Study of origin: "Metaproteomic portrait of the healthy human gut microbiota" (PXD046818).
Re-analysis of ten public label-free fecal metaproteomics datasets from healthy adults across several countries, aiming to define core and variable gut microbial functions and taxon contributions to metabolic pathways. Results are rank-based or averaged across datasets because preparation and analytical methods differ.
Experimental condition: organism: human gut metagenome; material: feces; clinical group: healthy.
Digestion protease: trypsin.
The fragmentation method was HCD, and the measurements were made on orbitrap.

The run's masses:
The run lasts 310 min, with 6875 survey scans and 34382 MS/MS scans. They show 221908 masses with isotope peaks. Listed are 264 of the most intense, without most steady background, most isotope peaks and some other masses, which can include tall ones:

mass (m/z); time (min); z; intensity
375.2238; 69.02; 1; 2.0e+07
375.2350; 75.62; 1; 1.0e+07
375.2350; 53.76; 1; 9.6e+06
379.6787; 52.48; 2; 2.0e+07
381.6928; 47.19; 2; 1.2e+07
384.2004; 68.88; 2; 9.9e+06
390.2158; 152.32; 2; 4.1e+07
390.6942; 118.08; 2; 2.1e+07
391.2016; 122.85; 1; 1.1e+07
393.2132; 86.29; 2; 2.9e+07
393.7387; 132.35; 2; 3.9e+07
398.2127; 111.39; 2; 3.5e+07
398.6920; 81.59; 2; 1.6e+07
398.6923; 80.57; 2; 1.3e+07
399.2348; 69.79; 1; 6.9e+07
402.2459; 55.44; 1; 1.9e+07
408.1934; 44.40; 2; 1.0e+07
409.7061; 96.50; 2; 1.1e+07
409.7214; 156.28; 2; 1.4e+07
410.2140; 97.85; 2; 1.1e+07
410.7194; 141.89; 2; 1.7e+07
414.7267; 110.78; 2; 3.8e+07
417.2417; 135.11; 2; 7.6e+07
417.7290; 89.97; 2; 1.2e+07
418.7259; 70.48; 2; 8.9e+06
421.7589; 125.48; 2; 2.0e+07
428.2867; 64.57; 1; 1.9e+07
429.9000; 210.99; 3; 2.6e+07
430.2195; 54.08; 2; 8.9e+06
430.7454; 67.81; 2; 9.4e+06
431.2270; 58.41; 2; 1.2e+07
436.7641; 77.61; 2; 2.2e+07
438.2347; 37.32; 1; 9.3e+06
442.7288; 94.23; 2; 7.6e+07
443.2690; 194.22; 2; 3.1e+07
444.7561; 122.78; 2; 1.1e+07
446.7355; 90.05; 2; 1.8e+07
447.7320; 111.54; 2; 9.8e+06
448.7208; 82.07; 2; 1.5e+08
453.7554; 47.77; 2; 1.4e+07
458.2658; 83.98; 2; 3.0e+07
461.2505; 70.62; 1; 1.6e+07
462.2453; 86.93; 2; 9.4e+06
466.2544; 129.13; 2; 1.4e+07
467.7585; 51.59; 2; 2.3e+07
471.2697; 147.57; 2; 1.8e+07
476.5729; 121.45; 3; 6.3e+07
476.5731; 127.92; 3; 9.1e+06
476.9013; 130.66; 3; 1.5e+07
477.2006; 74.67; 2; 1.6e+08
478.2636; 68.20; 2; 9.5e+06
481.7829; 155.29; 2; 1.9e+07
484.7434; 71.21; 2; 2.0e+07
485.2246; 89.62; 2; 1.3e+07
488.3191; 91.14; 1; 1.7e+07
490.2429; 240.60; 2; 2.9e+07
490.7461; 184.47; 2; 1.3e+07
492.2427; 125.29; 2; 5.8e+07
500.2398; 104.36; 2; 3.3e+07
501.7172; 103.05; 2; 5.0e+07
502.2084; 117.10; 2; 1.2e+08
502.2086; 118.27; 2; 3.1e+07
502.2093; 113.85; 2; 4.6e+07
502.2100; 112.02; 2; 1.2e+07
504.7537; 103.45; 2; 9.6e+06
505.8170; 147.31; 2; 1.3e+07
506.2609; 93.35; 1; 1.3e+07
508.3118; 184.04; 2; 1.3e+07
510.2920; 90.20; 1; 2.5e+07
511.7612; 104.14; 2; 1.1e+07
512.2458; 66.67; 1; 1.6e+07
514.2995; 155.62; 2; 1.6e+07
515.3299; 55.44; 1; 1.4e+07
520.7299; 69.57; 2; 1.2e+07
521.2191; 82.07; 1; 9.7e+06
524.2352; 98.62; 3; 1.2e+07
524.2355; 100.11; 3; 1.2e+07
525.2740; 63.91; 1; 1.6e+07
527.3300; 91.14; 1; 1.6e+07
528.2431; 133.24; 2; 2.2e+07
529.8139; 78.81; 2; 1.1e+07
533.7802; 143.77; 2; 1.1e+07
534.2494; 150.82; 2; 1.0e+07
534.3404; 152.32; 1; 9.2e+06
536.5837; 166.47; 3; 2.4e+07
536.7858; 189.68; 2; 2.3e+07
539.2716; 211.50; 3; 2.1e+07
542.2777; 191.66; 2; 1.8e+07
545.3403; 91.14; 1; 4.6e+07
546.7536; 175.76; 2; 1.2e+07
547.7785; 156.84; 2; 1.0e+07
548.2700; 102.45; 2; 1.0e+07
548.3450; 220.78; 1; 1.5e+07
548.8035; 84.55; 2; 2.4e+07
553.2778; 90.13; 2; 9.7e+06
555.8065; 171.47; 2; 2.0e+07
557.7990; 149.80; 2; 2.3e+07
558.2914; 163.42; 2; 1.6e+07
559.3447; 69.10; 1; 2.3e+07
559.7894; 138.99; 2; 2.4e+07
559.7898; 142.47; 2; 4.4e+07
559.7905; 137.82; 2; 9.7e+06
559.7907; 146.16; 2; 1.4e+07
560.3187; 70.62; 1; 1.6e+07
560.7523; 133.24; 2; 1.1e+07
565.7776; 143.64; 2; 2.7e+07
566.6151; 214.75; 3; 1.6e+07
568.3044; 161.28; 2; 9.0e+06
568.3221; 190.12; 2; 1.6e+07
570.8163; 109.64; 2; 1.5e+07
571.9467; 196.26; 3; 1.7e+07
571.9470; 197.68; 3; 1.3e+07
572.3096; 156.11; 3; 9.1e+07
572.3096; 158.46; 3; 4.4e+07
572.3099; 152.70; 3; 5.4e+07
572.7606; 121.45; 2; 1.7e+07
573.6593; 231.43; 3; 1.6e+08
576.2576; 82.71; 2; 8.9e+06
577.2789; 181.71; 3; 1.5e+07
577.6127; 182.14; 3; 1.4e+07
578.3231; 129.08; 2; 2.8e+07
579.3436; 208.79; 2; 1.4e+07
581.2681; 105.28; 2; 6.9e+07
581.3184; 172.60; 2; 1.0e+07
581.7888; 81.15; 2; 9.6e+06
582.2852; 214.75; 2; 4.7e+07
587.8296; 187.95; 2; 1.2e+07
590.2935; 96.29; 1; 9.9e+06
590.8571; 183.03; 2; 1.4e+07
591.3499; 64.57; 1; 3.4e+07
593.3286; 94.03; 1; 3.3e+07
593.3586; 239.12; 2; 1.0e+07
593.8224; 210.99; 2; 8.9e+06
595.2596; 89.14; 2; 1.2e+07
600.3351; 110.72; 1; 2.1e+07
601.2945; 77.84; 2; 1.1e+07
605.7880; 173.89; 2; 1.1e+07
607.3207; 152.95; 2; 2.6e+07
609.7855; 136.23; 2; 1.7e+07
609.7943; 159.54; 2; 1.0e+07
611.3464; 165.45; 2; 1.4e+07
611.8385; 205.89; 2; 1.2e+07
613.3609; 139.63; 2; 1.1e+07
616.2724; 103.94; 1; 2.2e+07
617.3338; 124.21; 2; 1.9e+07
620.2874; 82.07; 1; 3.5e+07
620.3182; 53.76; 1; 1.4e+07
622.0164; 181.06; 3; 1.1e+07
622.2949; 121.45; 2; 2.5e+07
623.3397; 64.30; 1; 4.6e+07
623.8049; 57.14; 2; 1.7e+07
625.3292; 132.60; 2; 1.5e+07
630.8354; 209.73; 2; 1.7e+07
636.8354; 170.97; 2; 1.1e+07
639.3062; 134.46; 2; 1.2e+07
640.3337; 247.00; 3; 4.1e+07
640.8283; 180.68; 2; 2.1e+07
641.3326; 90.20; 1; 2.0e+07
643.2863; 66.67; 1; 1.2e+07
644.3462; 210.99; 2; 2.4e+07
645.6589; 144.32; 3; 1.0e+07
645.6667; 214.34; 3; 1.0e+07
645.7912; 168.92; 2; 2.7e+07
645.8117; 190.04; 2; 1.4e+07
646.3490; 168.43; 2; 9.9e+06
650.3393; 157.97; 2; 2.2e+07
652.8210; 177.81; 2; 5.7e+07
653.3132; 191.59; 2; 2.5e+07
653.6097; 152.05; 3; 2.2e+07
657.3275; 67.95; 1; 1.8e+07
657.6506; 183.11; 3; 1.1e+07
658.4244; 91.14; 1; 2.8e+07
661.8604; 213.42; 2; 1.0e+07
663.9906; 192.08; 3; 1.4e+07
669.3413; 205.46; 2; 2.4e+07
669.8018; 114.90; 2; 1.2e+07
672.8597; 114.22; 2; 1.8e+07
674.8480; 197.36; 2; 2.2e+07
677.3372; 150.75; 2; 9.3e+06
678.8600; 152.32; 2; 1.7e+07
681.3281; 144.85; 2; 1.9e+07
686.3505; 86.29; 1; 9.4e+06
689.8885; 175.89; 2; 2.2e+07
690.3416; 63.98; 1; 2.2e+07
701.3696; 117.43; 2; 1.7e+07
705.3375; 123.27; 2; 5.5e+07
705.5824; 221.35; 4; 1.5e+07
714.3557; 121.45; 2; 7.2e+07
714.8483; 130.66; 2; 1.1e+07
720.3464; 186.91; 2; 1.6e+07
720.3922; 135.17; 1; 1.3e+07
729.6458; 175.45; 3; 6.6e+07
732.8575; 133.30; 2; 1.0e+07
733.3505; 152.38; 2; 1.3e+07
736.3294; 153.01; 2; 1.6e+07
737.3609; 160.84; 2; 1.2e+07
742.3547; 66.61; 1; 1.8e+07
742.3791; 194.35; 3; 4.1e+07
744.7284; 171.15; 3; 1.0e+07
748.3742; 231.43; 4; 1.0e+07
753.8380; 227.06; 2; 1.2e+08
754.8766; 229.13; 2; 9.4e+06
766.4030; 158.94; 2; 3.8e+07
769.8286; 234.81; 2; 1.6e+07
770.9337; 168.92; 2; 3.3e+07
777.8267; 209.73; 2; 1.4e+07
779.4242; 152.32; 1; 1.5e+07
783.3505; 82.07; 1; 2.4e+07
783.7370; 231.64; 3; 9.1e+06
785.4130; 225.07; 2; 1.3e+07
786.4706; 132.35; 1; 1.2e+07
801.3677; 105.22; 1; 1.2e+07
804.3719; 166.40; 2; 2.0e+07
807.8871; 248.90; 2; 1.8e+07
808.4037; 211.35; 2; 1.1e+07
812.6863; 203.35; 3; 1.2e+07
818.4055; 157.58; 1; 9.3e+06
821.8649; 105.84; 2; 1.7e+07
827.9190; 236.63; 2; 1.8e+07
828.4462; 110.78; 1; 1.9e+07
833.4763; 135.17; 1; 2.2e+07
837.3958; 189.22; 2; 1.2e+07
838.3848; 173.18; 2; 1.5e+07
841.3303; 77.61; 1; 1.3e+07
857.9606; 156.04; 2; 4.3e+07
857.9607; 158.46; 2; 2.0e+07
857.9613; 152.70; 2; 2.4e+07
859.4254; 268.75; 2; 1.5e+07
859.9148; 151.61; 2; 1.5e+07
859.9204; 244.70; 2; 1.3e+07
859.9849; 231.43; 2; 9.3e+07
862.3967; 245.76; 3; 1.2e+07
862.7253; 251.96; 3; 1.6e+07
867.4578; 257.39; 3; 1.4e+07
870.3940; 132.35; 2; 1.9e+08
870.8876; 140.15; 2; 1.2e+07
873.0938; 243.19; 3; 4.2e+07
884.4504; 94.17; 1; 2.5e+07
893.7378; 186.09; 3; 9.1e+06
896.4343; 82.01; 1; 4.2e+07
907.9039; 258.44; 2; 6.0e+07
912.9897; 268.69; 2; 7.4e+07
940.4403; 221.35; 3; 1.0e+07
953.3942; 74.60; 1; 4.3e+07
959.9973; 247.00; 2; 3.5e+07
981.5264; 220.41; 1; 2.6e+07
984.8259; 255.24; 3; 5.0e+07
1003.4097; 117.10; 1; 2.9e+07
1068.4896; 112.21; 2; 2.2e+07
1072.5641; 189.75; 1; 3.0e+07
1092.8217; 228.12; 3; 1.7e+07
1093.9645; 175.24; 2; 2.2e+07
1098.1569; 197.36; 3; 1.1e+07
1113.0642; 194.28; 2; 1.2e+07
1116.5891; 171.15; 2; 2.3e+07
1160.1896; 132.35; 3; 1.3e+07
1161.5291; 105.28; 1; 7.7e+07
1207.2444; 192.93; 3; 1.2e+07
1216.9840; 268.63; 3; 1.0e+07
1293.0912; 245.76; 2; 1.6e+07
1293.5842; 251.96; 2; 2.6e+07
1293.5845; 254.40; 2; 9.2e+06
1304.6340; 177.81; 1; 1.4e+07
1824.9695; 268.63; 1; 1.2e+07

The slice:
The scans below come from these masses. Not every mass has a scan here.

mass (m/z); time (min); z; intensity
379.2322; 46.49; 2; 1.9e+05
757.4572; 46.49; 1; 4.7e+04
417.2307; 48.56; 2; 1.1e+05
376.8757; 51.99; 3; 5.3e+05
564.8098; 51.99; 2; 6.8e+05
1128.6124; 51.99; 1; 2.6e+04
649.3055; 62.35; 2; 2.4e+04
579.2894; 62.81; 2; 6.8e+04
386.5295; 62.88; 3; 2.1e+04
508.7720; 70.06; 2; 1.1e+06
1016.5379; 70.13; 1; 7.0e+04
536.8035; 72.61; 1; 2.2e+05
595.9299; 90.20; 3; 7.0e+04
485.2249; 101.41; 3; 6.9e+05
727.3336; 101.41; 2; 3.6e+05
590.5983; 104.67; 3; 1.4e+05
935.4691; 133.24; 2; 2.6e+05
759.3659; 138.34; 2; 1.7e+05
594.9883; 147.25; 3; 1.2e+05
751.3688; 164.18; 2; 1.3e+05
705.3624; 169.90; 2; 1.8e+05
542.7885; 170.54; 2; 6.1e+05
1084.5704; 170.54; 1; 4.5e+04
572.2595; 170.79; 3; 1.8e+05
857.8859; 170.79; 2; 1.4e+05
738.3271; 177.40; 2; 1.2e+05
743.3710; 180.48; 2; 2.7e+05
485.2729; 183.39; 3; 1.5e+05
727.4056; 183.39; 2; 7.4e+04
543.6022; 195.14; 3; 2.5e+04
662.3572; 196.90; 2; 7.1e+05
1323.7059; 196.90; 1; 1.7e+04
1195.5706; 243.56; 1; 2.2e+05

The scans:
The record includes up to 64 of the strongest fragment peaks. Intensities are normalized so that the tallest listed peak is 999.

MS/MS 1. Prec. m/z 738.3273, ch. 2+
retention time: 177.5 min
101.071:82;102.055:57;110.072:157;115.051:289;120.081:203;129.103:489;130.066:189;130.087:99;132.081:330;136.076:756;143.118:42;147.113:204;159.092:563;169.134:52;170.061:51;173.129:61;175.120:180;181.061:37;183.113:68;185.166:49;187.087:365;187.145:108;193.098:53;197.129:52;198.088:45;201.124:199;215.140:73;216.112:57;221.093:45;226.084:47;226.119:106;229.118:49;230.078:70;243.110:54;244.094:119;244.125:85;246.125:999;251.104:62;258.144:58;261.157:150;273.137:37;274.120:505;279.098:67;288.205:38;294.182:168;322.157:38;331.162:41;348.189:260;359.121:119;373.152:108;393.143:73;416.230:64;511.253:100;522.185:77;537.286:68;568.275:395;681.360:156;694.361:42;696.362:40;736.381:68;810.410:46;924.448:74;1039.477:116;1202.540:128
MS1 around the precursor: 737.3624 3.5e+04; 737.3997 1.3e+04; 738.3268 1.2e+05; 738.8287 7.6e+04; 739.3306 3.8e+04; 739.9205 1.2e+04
What each peak is: imm. E 102.055, y1-H2O 129.103, y1-NH3 130.087, imm. Y 136.076, y1 147.113, imm. W 159.092, internal-GY-CO 193.098, internal-GY 221.093, internal-NE-H2O 226.084, internal-DN 230.078, internal-NE 244.094, a2 246.125, internal-YS 251.104, y2 261.157, b2 274.120, internal-YD 279.098, y3-NH3 331.162, y3 348.189, internal-DNE 359.121, internal-YDN 393.143, y4 511.253, internal-YDNE 522.185, y5 568.275, y6 681.360, y7 810.410, y8 924.448, y9 1039.477, y10 1202.540
Putative IDs:
1) SWYDNEIGYSNK - very strong, 99%

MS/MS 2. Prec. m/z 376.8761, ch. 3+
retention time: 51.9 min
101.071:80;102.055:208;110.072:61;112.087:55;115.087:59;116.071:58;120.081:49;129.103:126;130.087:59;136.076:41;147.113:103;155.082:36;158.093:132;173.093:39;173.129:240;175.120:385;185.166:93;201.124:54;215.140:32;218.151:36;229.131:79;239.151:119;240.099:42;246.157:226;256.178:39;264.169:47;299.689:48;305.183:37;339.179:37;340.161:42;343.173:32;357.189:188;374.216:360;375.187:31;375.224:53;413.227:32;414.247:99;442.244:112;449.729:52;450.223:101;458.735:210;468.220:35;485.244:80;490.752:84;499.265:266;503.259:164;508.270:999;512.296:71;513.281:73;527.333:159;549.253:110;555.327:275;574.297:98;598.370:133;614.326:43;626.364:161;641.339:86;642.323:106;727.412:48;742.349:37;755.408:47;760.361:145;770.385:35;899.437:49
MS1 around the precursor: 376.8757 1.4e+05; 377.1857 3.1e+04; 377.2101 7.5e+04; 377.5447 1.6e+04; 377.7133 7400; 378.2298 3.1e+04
What each peak is: imm. Q 101.071, imm. E 102.055, imm. R-NH3 112.087, y1-NH3 158.093, y1 175.120, a2 185.166, y2-NH3 229.131, y2 246.157, internal-VR 256.178, internal-RGE 343.173, y3-NH3 357.189, y3 374.216, internal-VRGE 442.244, y8-H2O^2 449.729, y8-NH3^2 450.223, y8^2 458.735, y4-H2O 485.244, y9-H2O^2 499.265, y4 503.259, y9^2 508.270, a5 527.333, b5 555.327, y5 574.297, a6 598.370, b6 626.364, a7 727.412, y7-H2O 742.349, b7 755.408, y7 760.361, y8-NH3 899.437
Putative IDs:
1) IVRGEAEQAR - very strong, 99%

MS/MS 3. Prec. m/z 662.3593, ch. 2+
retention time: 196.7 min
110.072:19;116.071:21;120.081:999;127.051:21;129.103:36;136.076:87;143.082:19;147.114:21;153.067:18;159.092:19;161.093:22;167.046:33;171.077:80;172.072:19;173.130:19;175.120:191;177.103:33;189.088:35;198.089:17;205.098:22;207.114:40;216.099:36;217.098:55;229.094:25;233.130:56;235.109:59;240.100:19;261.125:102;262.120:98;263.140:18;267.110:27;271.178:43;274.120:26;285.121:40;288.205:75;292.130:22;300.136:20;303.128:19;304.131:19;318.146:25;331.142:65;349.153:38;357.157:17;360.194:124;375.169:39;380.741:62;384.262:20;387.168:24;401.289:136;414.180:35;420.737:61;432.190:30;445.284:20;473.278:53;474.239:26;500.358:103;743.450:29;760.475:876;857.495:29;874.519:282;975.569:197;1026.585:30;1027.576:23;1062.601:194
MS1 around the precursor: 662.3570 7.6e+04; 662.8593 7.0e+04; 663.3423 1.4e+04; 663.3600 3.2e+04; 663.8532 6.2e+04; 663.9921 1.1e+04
What each peak is: imm. F 120.081, imm. Y 136.076, internal-ST-CO 161.093, internal-ST-H2O 171.077, y1 175.120, internal-GF-CO 177.103, internal-ST 189.088, internal-TN-H2O 198.089, internal-GF 205.098, internal-FS-CO 207.114, internal-TN 216.099, internal-FS-H2O 217.098, internal-PY-CO 233.130, internal-FS 235.109, internal-PY 261.125, b3 262.120, internal-YV 263.140, y2-NH3 271.178, internal-GFS-H2O 274.120, y2 288.205, internal-GFS 292.130, b4-H2O 331.142, b4 349.153, internal-PYV 360.194, internal-NPY 375.169, y6^2 380.741, y3-NH3 384.262, y3 401.289, b5-H2O 432.190, internal-PYVI 473.278, internal-NPYV 474.239, y4 500.358, y6-NH3 743.450, y6 760.475, y7-NH3 857.495, y7 874.519, y8 975.569, y9 1062.601
Putative IDs:
1) GGFSTNPYVIIR - very strong, 99%

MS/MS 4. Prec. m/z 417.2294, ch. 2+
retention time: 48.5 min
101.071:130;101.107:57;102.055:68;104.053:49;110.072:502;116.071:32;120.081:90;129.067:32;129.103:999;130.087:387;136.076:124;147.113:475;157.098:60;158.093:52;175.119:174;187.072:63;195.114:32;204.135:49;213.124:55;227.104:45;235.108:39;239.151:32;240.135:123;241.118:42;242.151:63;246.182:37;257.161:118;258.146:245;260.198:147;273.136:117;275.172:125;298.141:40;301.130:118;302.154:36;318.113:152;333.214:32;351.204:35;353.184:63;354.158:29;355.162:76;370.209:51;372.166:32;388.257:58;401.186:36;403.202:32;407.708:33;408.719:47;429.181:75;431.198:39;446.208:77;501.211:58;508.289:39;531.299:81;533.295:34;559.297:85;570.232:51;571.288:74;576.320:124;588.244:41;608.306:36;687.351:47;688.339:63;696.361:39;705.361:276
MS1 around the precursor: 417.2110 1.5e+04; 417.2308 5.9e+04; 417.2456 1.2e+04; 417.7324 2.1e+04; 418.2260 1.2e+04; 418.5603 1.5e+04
What each peak is: imm. Q 101.071, a1 101.107, imm. E 102.055, imm. M 104.053, y1-H2O 129.103, y1-NH3 130.087, y1 147.113, b2-H2O 240.135, b2-NH3 241.118, y2-H2O 257.161, b2 258.146, y2 275.172, b3-NH3 298.141, internal-GMI 302.154, internal-EGM 318.113, y6^2 353.184, y3 388.257, prec-NH3^2 408.719, b4-NH3 429.181, internal-EGMI 431.198, b4 446.208, a5 531.299, b5 559.297, y5 576.320, b6 687.351, y6-NH3 688.339, y6 705.361
Putative IDs:
1) KEGMIQK - weak, 60%
2) KEGMLQK - weak, 40%

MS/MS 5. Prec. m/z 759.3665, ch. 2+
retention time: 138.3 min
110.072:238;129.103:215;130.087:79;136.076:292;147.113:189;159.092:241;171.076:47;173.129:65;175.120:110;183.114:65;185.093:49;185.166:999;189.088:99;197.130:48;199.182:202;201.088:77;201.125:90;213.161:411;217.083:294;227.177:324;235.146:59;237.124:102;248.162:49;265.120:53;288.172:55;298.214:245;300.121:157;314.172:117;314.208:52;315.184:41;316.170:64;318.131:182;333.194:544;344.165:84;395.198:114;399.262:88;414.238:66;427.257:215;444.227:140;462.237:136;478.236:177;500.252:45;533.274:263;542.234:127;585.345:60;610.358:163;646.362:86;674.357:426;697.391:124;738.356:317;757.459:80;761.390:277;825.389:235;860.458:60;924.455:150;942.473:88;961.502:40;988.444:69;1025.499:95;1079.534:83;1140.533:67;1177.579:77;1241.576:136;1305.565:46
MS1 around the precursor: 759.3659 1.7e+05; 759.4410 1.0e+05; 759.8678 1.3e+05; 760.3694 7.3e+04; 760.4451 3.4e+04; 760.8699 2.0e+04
What each peak is: y1-H2O 129.103, y1-NH3 130.087, imm. Y 136.076, y1 147.113, a2 185.166, b2 213.161, y2 248.162, internal-TDT-H2O 300.121, b3 314.208, internal-TDT 318.131, internal-PVM[Oxidation] 344.165, y3 395.198, y4-CH4SO 478.236, y4 542.234, y6-CH4SO 674.357, y6 738.356, y7-CH4SO 761.390, y7 825.389, y8-CH4SO 924.455, y8 988.444, y9-CH4SO 1025.499, y10-CH4SO 1140.533, y11-CH4SO 1241.576, y11 1305.565
Putative IDs:
1) LVTDTYSPVM[Oxidation]M[Oxidation]TK - very strong, 99%

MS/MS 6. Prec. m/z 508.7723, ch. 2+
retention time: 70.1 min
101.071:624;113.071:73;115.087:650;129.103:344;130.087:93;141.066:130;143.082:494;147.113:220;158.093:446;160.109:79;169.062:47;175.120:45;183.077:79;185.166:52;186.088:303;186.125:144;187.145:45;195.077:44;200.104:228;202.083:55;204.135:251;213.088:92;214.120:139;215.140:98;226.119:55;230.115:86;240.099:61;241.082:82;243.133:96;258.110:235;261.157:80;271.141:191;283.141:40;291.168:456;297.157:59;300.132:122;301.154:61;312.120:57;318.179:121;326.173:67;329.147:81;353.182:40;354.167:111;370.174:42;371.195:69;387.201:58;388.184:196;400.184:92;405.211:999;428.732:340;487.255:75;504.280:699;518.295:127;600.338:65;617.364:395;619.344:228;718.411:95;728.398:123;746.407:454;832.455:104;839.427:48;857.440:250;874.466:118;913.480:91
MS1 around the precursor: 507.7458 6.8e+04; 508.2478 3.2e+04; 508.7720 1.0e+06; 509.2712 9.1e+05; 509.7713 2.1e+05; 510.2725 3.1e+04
What each peak is: imm. Q 101.071, a2 115.087, y1-H2O 129.103, y1-NH3 130.087, b2 143.082, y1 147.113, y2-H2O 186.125, internal-AQ 200.104, internal-NS 202.083, y2 204.135, internal-VN 214.120, internal-EI-CO 215.140, internal-QE-CO 230.115, internal-QE-H2O 240.099, internal-EI 243.133, internal-QE 258.110, b3 271.141, internal-VNS-H2O 283.141, y3 291.168, internal-VNS 301.154, internal-AQE 329.147, internal-QEI-H2O 353.182, internal-QEI 371.195, y4-H2O 387.201, y4-NH3 388.184, b4 400.184, y4 405.211, y8-H2O^2 428.732, y5-NH3 487.255, y5 504.280, y6-NH3 600.338, y6 617.364, y7-H2O 728.398, y7 746.407, y8-NH3 857.440, y8 874.466
Putative IDs:
1) AAQEIVNSGK - very strong, 99%

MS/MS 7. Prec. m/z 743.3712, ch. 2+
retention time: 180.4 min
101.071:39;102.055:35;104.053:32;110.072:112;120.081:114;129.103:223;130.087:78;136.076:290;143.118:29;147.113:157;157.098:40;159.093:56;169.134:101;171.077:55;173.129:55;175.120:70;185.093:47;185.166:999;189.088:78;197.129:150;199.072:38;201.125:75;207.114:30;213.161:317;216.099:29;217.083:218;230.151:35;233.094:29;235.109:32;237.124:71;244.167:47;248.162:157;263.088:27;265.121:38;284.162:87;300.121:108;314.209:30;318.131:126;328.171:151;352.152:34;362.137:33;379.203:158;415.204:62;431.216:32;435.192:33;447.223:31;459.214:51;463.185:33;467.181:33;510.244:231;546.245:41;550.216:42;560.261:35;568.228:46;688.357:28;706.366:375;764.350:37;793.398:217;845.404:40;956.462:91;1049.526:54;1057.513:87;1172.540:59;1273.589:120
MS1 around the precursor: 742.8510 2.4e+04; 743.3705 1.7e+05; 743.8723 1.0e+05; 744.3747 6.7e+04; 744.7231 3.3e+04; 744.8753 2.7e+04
Compared with scan 5, the neutral mass is about 31.99 Da lighter. The peaks in common include that scan's b2, b3, y1 and y2. Shifted by that mass: scan 5's y4 to 510.244, y6 to 706.366, y7 to 793.398, y8 to 956.462, y11 to 1273.589.
What each peak is: imm. M 104.053, y1-H2O 129.103, y1-NH3 130.087, imm. Y 136.076, y1 147.113, internal-SP-CO 157.098, internal-PV-CO 169.134, internal-VT-CO 173.129, internal-SP 185.093, a2 185.166, internal-TD-CO 189.088, internal-PV 197.129, internal-TD-H2O 199.072, internal-VT 201.125, b2 213.161, internal-TD 217.083, y2-H2O 230.151, internal-TY-CO 237.124, y2 248.162, internal-MM 263.088, internal-TY 265.121, internal-SPV 284.162, internal-TDT-H2O 300.121, b3 314.209, internal-TDT 318.131, internal-PVM 328.171, internal-TYS 352.152, y3 379.203, internal-SPVM 415.204, internal-YSPV 447.223, internal-PVMM 459.214, internal-DTYS 467.181, y4 510.244, internal-PVMMT 560.261, y6-H2O 688.357, y6 706.366, y7 793.398, y8 956.462, y9 1057.513, y10 1172.540, y11 1273.589
Putative IDs:
1) LVTDTYSPVMMTK - very strong, 99%

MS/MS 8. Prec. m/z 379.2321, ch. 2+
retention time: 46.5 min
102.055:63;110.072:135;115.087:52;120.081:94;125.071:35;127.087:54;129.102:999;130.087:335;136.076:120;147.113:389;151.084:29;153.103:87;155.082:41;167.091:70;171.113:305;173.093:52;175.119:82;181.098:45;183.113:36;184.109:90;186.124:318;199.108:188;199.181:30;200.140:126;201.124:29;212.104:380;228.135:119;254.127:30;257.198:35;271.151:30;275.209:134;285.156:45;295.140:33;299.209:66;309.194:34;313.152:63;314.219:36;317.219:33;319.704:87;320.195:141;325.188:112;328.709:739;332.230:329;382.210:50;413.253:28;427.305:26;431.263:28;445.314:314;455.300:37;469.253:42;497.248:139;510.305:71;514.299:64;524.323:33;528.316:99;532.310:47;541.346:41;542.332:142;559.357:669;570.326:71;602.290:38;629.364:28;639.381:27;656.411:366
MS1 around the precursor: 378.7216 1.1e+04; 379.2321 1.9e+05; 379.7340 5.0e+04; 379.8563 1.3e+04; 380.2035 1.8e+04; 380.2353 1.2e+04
What each peak is: y1-H2O 129.102, y1-NH3 130.087, y1 147.113, a2 171.113, b2-H2O 181.098, internal-PN-CO 184.109, internal-GK 186.124, b2 199.108, internal-NL-CO 200.140, internal-PN 212.104, internal-NL 228.135, y2-H2O 257.198, y2 275.209, a3 285.156, b3-H2O 295.140, internal-LGK 299.209, b3 313.152, y3-H2O 314.219, y6-NH3^2 320.195, internal-PNL 325.188, y6^2 328.709, y3 332.230, internal-PNLG 382.210, internal-NLGK 413.253, y4-H2O 427.305, y4 445.314, internal-PNLGK 510.305, y5-NH3 542.332, y5 559.357, y6-NH3 639.381, y6 656.411
Putative IDs:
1) TPNLGKK - very strong, 99%

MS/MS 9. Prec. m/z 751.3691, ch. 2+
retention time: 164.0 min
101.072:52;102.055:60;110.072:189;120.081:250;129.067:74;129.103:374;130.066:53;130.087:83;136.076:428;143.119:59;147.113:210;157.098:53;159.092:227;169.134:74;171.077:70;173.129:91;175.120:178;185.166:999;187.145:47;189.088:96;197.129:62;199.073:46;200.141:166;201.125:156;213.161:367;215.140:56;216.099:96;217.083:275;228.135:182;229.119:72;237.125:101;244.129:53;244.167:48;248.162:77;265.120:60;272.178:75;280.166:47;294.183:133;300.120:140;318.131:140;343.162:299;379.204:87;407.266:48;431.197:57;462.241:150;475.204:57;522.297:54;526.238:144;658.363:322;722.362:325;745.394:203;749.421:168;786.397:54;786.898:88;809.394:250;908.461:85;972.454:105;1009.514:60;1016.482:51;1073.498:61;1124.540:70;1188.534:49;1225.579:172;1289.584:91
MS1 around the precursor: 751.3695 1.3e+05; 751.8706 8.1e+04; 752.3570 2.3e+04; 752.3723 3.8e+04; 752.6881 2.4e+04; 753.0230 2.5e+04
Against scan 5, the neutral mass is about 15.99 Da lighter. Shared peaks include that scan's b2, y1 and y2. Moved by the same mass: scan 5's y3 to 379.204, y4 to 526.238, y6 to 722.362, y7 to 809.394, y8 to 972.454.
What each peak is: y1-H2O 129.103, y1-NH3 130.087, imm. Y 136.076, y1 147.113, a2 185.166, b2 213.161, y2 248.162, internal-TDT-H2O 300.120, internal-TDT 318.131, y3 379.204, internal-SPVM[Oxidation] 431.197, y4-CH4SO 462.241, internal-PVM[Oxidation]M 475.204, y4 526.238, y6-CH4SO 658.363, y6 722.362, y7-CH4SO 745.394, y7 809.394, y8-CH4SO 908.461, y8 972.454, y9-CH4SO 1009.514, y9 1073.498, y10-CH4SO 1124.540, y10 1188.534, y11-CH4SO 1225.579, y11 1289.584
Putative IDs:
1) LVTDTYSPVM[Oxidation]MTK - strong, 95%

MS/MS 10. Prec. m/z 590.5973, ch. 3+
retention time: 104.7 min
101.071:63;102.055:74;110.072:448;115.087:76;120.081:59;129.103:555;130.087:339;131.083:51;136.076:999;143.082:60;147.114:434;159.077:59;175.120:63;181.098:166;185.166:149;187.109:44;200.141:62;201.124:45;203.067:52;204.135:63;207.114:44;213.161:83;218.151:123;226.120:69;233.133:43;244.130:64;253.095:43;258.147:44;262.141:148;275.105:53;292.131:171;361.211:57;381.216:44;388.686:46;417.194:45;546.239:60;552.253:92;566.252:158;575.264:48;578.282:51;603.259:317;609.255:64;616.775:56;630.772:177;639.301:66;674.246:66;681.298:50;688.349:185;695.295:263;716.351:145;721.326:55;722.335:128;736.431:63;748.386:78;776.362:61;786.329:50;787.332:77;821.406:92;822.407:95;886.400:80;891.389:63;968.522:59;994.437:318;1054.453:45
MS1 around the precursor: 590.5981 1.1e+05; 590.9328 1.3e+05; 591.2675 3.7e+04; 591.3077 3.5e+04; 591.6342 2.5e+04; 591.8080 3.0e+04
What each peak is: imm. E 102.055, imm. H 110.072, y1-H2O 129.103, y1-NH3 130.087, imm. Y 136.076, y1 147.114, y2-H2O 200.141, y2-NH3 201.124, y2 218.151, internal-DH 253.095, y3 381.216, y6^2 388.686, b3 417.194, b4 546.239, b9^2 566.252, y9-H2O^2 575.264, b5 603.259, b10^2 630.772, y5 639.301, a6 688.349, b11^2 695.295, b6 716.351, y6 776.362, y7 891.389, b8 994.437, y8 1054.453
Putative IDs:
1) RMEEGIYDHEEYAK - very strong, 99%

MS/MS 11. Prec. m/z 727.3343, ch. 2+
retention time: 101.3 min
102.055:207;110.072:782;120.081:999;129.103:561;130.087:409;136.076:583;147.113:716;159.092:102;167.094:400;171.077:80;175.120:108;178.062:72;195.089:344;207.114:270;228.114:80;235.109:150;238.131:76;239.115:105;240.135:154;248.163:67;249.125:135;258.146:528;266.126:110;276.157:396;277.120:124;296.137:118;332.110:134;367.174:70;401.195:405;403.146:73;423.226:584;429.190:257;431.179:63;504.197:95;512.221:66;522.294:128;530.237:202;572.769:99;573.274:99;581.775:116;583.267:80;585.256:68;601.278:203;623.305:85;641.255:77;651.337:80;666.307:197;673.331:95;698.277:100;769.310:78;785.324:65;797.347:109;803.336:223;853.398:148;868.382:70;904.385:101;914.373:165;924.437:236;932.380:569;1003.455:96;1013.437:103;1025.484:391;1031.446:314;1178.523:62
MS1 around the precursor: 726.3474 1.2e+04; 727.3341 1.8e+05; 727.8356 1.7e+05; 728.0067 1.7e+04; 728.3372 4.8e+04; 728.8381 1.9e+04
What each peak is: imm. E 102.055, imm. H 110.072, imm. F 120.081, y1-H2O 129.103, y1-NH3 130.087, imm. Y 136.076, y1 147.113, internal-GH-CO 167.094, internal-GH 195.089, a2 207.114, b2 235.109, internal-HT 239.115, internal-FE-CO 249.125, y2-H2O 258.146, internal-AGH 266.126, y2 276.157, internal-FE 277.120, internal-GHT 296.137, internal-SDE 332.110, internal-AGHT 367.174, a4 401.195, internal-ASDE 403.146, y3 423.226, b4 429.190, internal-SDEV 431.179, y4 522.294, b5 530.237, y10-H2O^2 572.769, y10-H2O^2 13C 573.274, y10^2 581.775, b6-H2O 583.267, b6 601.278, y5 651.337, b8-H2O 785.324, b8 803.336, y7 853.398, a9 904.385, b9-H2O 914.373, y8 924.437, b9 932.380, a10 1003.455, b10-H2O 1013.437, y9 1025.484, b10 1031.446, b11 1178.523
Putative IDs:
1) YAGHTASDEVFEK - very strong, 99%

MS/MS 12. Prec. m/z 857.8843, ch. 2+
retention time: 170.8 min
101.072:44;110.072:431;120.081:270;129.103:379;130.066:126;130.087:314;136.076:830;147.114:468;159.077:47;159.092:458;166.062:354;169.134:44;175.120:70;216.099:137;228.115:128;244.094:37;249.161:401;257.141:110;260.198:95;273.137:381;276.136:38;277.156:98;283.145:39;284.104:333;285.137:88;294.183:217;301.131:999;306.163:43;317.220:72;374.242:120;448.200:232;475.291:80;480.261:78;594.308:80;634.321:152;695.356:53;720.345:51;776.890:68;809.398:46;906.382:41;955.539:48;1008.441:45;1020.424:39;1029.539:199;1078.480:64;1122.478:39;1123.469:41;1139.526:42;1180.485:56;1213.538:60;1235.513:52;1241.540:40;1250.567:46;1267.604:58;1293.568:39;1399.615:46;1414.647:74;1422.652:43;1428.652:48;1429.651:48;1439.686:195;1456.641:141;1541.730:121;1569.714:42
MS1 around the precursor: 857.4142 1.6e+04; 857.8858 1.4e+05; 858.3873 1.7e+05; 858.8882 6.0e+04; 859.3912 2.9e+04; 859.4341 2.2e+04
What each peak is: imm. Q 101.072, imm. H 110.072, imm. F 120.081, y1-H2O 129.103, y1-NH3 130.087, imm. Y 136.076, y1 147.114, imm. W 159.092, internal-NT 216.099, internal-QD 244.094, internal-HF-CO 257.141, a2 273.137, internal-FQ 276.136, y2-NH3 277.156, internal-HF 285.137, y2 294.183, b2 301.131, b3 448.200, y3 480.261, y4 594.308, y5 695.356, y6 809.398, b7 906.382, b8 1020.424, y9 1139.526, b10 1235.513, y11 1414.647
Putative IDs:
1) YHFQDNTNTNWFK - very strong, 99%

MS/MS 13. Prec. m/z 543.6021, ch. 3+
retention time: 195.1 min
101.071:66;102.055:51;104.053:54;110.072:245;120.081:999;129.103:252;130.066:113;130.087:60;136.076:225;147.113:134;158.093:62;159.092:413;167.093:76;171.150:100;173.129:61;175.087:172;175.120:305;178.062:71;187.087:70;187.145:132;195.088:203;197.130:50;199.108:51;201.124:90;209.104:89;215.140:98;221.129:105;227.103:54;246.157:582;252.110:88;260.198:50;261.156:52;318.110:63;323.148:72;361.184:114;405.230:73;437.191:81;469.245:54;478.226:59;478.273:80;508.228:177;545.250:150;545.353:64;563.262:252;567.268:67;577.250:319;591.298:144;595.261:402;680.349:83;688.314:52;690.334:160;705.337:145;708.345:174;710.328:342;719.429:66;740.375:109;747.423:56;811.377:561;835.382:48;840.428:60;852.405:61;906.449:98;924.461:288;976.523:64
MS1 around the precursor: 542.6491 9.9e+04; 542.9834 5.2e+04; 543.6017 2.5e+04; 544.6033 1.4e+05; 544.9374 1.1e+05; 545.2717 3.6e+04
What each peak is: imm. E 102.055, imm. M 104.053, imm. F 120.081, imm. Y 136.076, y1-NH3 158.093, imm. W 159.092, y1 175.120, internal-GEM 318.110, y3 405.230, b4 478.226, y5 591.298, y6-NH3 688.314, y6 705.337, y7-NH3 835.382, y7 852.405, b7-H2O 906.449, b7 924.461
Putative IDs:
1) KADYIWFNGEMVR - very strong, 99%

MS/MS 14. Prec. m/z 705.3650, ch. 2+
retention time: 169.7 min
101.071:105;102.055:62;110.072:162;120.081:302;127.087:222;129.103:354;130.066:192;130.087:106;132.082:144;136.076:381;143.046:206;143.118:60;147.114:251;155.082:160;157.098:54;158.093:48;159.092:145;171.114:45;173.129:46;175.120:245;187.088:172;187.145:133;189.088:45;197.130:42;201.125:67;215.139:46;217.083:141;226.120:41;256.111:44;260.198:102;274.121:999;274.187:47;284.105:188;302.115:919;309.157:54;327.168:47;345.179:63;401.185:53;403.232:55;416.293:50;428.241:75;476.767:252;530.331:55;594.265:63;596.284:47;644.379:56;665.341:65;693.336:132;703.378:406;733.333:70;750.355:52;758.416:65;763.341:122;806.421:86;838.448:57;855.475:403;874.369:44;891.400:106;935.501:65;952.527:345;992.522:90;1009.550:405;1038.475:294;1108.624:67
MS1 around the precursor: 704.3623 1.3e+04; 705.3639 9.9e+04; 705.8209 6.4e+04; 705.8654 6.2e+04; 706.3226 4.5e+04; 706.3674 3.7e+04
What each peak is: internal-GP-CO 127.087, y1-H2O 129.103, y1-NH3 130.087, y1 147.114, internal-GP 155.082, internal-VG 157.098, imm. W 159.092, y2 260.198, a2 274.121, b2-H2O 284.105, b2 302.115, internal-PPN 309.157, b3 401.185, y4 416.293, y8^2 428.241, y9^2 476.767, y5 530.331, internal-PPNNNG 594.265, internal-PNNNGV 596.284, y6 644.379, y7 758.416, y8-NH3 838.448, y8 855.475, y9-NH3 935.501, y9 952.527, y10-NH3 992.522, y10 1009.550, y11 1108.624
Putative IDs:
1) DWVGPPNNNGVIK - very strong, 99%

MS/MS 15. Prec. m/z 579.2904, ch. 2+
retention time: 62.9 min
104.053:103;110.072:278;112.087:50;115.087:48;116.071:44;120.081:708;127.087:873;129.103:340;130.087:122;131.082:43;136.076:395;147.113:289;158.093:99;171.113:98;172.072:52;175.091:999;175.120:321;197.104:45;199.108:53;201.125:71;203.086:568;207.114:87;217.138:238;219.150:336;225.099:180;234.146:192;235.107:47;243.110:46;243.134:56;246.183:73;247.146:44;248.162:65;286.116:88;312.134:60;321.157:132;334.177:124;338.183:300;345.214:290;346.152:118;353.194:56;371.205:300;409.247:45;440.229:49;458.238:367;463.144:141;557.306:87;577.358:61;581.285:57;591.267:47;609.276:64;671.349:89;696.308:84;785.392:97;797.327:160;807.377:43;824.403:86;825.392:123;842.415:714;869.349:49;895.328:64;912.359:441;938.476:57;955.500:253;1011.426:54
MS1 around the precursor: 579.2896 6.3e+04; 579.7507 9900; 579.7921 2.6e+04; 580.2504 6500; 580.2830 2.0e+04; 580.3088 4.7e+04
What each peak is: imm. M 104.053, imm. H 110.072, y1-H2O 129.103, y1-NH3 130.087, y1 147.113, internal-IG 171.113, internal-GN 172.072, a2 175.091, internal-SH-CO 197.104, b2 203.086, internal-SH 225.099, y2 234.146, internal-GNN 286.116, internal-SHS 312.134, y3-H2O 353.194, y3 371.205, y4-H2O 440.229, y4 458.238, y5 557.306, y6 671.349, y7 785.392, y8-H2O 824.403, y8-NH3 825.392, y8 842.415, y9-NH3 938.476, y9 955.500
Putative IDs:
1) AMIGNNVSHSK - very strong, 99%

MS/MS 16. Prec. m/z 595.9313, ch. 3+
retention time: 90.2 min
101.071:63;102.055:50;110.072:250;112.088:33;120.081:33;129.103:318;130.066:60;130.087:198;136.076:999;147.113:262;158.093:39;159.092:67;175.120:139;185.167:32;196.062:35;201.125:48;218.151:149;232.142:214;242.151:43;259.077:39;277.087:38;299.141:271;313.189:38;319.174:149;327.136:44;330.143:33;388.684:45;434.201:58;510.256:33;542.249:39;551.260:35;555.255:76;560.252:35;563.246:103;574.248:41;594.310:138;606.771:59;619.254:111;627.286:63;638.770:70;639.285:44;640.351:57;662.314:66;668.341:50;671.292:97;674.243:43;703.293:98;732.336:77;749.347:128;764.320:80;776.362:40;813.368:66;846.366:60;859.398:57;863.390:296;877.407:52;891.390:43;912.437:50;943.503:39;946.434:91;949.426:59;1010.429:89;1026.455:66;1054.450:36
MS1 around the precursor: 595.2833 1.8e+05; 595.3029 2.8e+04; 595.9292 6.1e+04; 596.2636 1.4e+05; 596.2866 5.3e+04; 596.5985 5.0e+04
Against scan 10, this peptide measures about 16.00 Da heavier. The peaks in common include that scan's y1, y2, y6, y6^2, y7 and y8. Shifted by that mass, divided by the ion's charge: that scan's b5 to 619.254, b6 to 732.336, b8 to 1010.429, b9^2 to 574.248, b10^2 to 638.770.
What each peak is: imm. E 102.055, imm. H 110.072, imm. R-NH3 112.088, y1-H2O 129.103, y1-NH3 130.087, imm. Y 136.076, y1 147.113, y2-NH3 201.125, y2 218.151, internal-M[Oxidation]E-H2O 259.077, internal-M[Oxidation]E 277.087, y6^2 388.684, y4 510.256, b5-CH4SO 555.255, b9^2 574.248, b5 619.254, b10^2 638.770, b6-CH4SO 668.341, b11^2 703.293, b6 732.336, y6 776.362, y7 891.390, b8-CH4SO 946.434, b8 1010.429, y8 1054.450
Putative IDs:
1) RM[Oxidation]EEGIYDHEEYAK - very strong, 99%

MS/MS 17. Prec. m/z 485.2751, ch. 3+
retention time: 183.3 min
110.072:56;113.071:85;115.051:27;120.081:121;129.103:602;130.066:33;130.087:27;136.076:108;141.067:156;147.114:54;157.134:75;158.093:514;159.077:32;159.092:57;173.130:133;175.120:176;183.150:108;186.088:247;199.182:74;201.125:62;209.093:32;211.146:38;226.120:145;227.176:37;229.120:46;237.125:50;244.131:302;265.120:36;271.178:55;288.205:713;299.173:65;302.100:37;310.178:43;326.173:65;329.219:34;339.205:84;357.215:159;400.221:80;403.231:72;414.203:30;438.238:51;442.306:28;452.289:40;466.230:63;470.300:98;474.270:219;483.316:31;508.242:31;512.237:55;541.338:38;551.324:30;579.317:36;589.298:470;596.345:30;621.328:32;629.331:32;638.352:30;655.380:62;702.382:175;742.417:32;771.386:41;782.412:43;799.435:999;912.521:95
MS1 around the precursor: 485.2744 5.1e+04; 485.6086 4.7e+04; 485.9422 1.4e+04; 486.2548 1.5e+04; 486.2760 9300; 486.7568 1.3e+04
What each peak is: a2 158.093, y1 175.120, internal-IP-CO 183.150, b2 186.088, internal-LD-CO 201.125, internal-IP 211.146, internal-LD 229.120, internal-DK 244.131, a3 271.178, y2 288.205, b3 299.173, internal-DAD 302.100, internal-PLD 326.173, internal-LDK 357.215, y7^2 400.221, y3 403.231, b4 414.203, internal-LDKI 470.300, y4 474.270, internal-PLDAD 512.237, y5 589.298, b6-NH3 638.352, b6 655.380, y6 702.382, y7-NH3 782.412, y7 799.435, y8 912.521
Putative IDs:
1) NALDKIPLDADLR - very strong, 99%

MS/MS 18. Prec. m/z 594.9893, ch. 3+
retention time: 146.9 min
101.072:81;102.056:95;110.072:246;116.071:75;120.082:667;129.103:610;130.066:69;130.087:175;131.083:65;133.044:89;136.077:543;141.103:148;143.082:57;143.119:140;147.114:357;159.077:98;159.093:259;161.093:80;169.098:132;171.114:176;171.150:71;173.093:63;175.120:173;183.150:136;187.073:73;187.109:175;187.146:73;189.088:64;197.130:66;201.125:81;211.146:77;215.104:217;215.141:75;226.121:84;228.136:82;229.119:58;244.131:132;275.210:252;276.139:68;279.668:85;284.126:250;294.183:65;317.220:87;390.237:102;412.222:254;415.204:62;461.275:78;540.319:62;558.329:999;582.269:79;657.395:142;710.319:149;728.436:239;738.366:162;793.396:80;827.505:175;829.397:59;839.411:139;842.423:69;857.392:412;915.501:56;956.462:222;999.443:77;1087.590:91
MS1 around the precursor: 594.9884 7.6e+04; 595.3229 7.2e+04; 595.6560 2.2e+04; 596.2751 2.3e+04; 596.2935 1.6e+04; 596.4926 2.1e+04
What each peak is: imm. F 120.082, y1-H2O 129.103, y1-NH3 130.087, imm. Y 136.077, internal-PA-CO 141.103, internal-VA-CO 143.119, y1 147.114, internal-AD-CO 159.077, internal-PA 169.098, internal-VA 171.114, internal-AD 187.073, y3-NH3^2 187.109, internal-VP 197.130, internal-VD 215.104, internal-DK 244.131, y2 275.210, b2 276.139, y5^2 279.668, internal-PAD 284.126, y3 390.237, internal-PADK 412.222, y4 461.275, y5-H2O 540.319, y5 558.329, y6 657.395, b6 710.319, y7 728.436, b7-CH4SO 793.396, y8 827.505, a7 829.397, b7 857.392, b8 956.462
Putative IDs:
1) M[Oxidation]KYVDGFVVAVPADKK - very strong, 99%

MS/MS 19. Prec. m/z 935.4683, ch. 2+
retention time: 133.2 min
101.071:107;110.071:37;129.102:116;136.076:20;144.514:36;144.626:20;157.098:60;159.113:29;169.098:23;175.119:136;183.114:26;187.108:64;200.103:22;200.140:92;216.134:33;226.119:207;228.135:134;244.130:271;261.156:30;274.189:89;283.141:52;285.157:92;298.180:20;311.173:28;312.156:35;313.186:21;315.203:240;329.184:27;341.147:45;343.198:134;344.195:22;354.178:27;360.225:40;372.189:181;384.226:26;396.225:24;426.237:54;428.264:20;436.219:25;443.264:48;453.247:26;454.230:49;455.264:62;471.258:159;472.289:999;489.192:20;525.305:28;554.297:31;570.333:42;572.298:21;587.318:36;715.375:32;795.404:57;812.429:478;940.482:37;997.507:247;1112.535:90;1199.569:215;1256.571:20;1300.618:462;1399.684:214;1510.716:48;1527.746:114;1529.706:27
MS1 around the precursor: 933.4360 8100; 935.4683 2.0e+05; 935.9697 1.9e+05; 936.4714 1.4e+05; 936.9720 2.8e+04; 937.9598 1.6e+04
What each peak is: imm. Q 101.071, internal-GV-CO 129.102, internal-GV 157.098, a2 159.113, b2-H2O 169.098, y1 175.119, b2 187.108, internal-VQ-CO 200.140, a3 216.134, b3-H2O 226.119, internal-VQ 228.135, b3 244.130, y2 274.189, internal-GQP 283.141, internal-GVQ 285.157, internal-PTV 298.180, internal-QVT-H2O 311.173, a4 315.203, internal-QVT 329.184, internal-PGAD 341.147, b4 343.198, internal-QPGA 354.178, internal-SGVQ 372.189, internal-GVQV 384.226, a5 443.264, b5-H2O 453.247, b5-NH3 454.230, y4-NH3 455.264, b5 471.258, y4 472.289, y5 587.318, y7 715.375, y8-NH3 795.404, y8 812.429, y9 940.482, y10 997.507, y11 1112.535, y12 1199.569, y13 1300.618, y14 1399.684, y15-NH3 1510.716, y15 1527.746
Putative IDs:
1) VSGVQVTSDGQPGADPTVR - very strong, 99%

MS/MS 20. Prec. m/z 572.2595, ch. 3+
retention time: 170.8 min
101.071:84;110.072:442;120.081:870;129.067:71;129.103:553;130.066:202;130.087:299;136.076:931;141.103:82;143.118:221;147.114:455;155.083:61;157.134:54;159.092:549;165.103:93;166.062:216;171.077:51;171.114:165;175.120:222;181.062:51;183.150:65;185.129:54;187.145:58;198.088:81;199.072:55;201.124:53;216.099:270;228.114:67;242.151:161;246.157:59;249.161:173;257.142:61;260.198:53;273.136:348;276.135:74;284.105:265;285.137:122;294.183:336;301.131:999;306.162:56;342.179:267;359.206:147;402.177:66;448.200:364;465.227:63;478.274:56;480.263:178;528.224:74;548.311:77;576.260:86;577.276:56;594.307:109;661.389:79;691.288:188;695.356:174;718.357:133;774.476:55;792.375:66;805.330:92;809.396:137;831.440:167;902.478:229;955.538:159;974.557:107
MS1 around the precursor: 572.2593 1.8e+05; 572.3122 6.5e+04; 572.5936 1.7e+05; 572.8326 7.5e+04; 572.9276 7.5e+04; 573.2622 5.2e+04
Same neutral mass as scan 12, at another charge and at about the same time. The peaks in common include scan 12's b2, b3, y1, y2, y3, y4, y5 and y6.
What each peak is: imm. Q 101.071, imm. H 110.072, imm. F 120.081, y1-H2O 129.103, y1-NH3 130.087, imm. Y 136.076, y1 147.114, imm. W 159.092, internal-NT-H2O 198.088, internal-NT 216.099, internal-HF-CO 257.142, a2 273.136, internal-FQ 276.135, internal-HF 285.137, y2 294.183, b2 301.131, internal-TNW 402.177, b3 448.200, y3 480.263, internal-HFQD 528.224, b4 576.260, y4-NH3 577.276, y4 594.307, b5 691.288, y5 695.356, y6-NH3 792.375, b6 805.330, y6 809.396
Putative IDs:
1) YHFQDNTNTNWFK - very strong, 99%
Probable co-eluting peptide: AVAELISSNLK, charge 2, m/z 572.83; its peaks: b2 171.114, b3 242.151, y2 260.198, y5 548.311, y6 661.389, y7 774.476, y9 974.557

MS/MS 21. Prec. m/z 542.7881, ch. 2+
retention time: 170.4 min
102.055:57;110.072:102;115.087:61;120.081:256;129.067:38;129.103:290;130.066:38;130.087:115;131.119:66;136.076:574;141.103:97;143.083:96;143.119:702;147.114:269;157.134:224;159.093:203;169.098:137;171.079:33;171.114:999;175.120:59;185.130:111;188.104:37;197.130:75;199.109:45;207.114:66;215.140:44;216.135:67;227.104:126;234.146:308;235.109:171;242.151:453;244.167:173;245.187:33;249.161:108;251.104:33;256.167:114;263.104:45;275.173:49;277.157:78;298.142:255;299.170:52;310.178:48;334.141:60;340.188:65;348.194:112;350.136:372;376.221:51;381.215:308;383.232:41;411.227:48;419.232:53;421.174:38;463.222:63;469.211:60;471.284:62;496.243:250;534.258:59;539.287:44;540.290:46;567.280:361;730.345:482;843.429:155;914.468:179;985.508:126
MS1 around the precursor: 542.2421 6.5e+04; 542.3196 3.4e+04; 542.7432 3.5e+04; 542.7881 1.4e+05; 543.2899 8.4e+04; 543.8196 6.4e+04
What each peak is: internal-AA-CO 115.087, imm. F 120.081, y1-H2O 129.103, y1-NH3 130.087, imm. Y 136.076, internal-AA 143.083, a2 143.119, y1 147.114, internal-AL-CO 157.134, b2 171.114, internal-AL 185.130, internal-YA-CO 207.114, y2-H2O 216.135, y2 234.146, internal-YA 235.109, b3 242.151, internal-LY-CO 249.161, internal-AAL 256.167, internal-DF 263.104, internal-LY 277.157, internal-ADF 334.141, internal-ALY 348.194, internal-YAD 350.136, y3 381.215, internal-AALY 419.232, internal-ADFS 421.174, internal-LYAD 463.222, y4 496.243, y5 567.280, y6 730.345, y7 843.429, y8 914.468, y9 985.508
Putative IDs:
1) VAALYADFSK - very strong, 99%

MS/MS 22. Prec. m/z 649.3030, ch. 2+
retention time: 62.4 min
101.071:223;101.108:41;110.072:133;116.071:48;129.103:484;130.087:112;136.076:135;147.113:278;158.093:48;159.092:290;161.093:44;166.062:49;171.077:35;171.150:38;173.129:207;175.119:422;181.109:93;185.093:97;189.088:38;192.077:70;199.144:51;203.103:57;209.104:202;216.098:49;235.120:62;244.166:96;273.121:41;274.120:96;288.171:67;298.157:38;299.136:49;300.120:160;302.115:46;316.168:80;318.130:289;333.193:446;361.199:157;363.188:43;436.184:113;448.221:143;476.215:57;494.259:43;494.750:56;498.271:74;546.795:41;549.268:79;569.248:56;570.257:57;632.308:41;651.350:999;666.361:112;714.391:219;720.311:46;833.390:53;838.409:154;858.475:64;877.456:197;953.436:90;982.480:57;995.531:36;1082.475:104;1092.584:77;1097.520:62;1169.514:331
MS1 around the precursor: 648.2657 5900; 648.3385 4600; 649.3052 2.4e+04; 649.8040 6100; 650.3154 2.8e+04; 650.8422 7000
What each peak is: imm. Q 101.071, a1 101.108, imm. Y 136.076, y1-NH3 158.093, y1 175.119, y5 666.361, y7 838.409, y8 953.436, y9 1082.475, y10 1169.514
Putative IDs:
1) KSEDGDQTYVR - very strong, 99%

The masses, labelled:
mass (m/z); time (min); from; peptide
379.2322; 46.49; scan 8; TPNLGKK
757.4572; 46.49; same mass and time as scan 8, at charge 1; TPNLGKK
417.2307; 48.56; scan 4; KEGMIQK (I or L uncertain)
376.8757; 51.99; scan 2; IVRGEAEQAR
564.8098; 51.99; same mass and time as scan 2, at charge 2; IVRGEAEQAR
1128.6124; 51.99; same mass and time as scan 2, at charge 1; IVRGEAEQAR
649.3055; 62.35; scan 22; KSEDGDQTYVR
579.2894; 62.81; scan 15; AMIGNNVSHSK
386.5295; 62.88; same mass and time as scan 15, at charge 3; AMIGNNVSHSK
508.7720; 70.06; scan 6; AAQEIVNSGK
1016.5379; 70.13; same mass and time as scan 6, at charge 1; AAQEIVNSGK
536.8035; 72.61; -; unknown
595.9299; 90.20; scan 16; RM[Oxidation]EEGIYDHEEYAK
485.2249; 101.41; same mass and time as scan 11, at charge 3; YAGHTASDEVFEK
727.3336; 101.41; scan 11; YAGHTASDEVFEK
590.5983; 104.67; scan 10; RMEEGIYDHEEYAK
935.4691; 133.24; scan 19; VSGVQVTSDGQPGADPTVR
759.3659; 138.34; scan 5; LVTDTYSPVM[Oxidation]M[Oxidation]TK
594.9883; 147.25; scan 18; M[Oxidation]KYVDGFVVAVPADKK
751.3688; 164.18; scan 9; LVTDTYSPVM[Oxidation]MTK
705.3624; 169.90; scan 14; DWVGPPNNNGVIK
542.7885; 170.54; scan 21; VAALYADFSK
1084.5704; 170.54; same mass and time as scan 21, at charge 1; VAALYADFSK
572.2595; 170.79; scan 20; YHFQDNTNTNWFK
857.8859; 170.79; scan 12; YHFQDNTNTNWFK
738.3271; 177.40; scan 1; SWYDNEIGYSNK
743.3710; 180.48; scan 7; LVTDTYSPVMMTK
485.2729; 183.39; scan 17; NALDKIPLDADLR
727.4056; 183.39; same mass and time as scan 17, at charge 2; NALDKIPLDADLR
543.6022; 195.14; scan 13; KADYIWFNGEMVR
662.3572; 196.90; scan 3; GGFSTNPYVIIR
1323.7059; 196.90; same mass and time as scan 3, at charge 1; GGFSTNPYVIIR
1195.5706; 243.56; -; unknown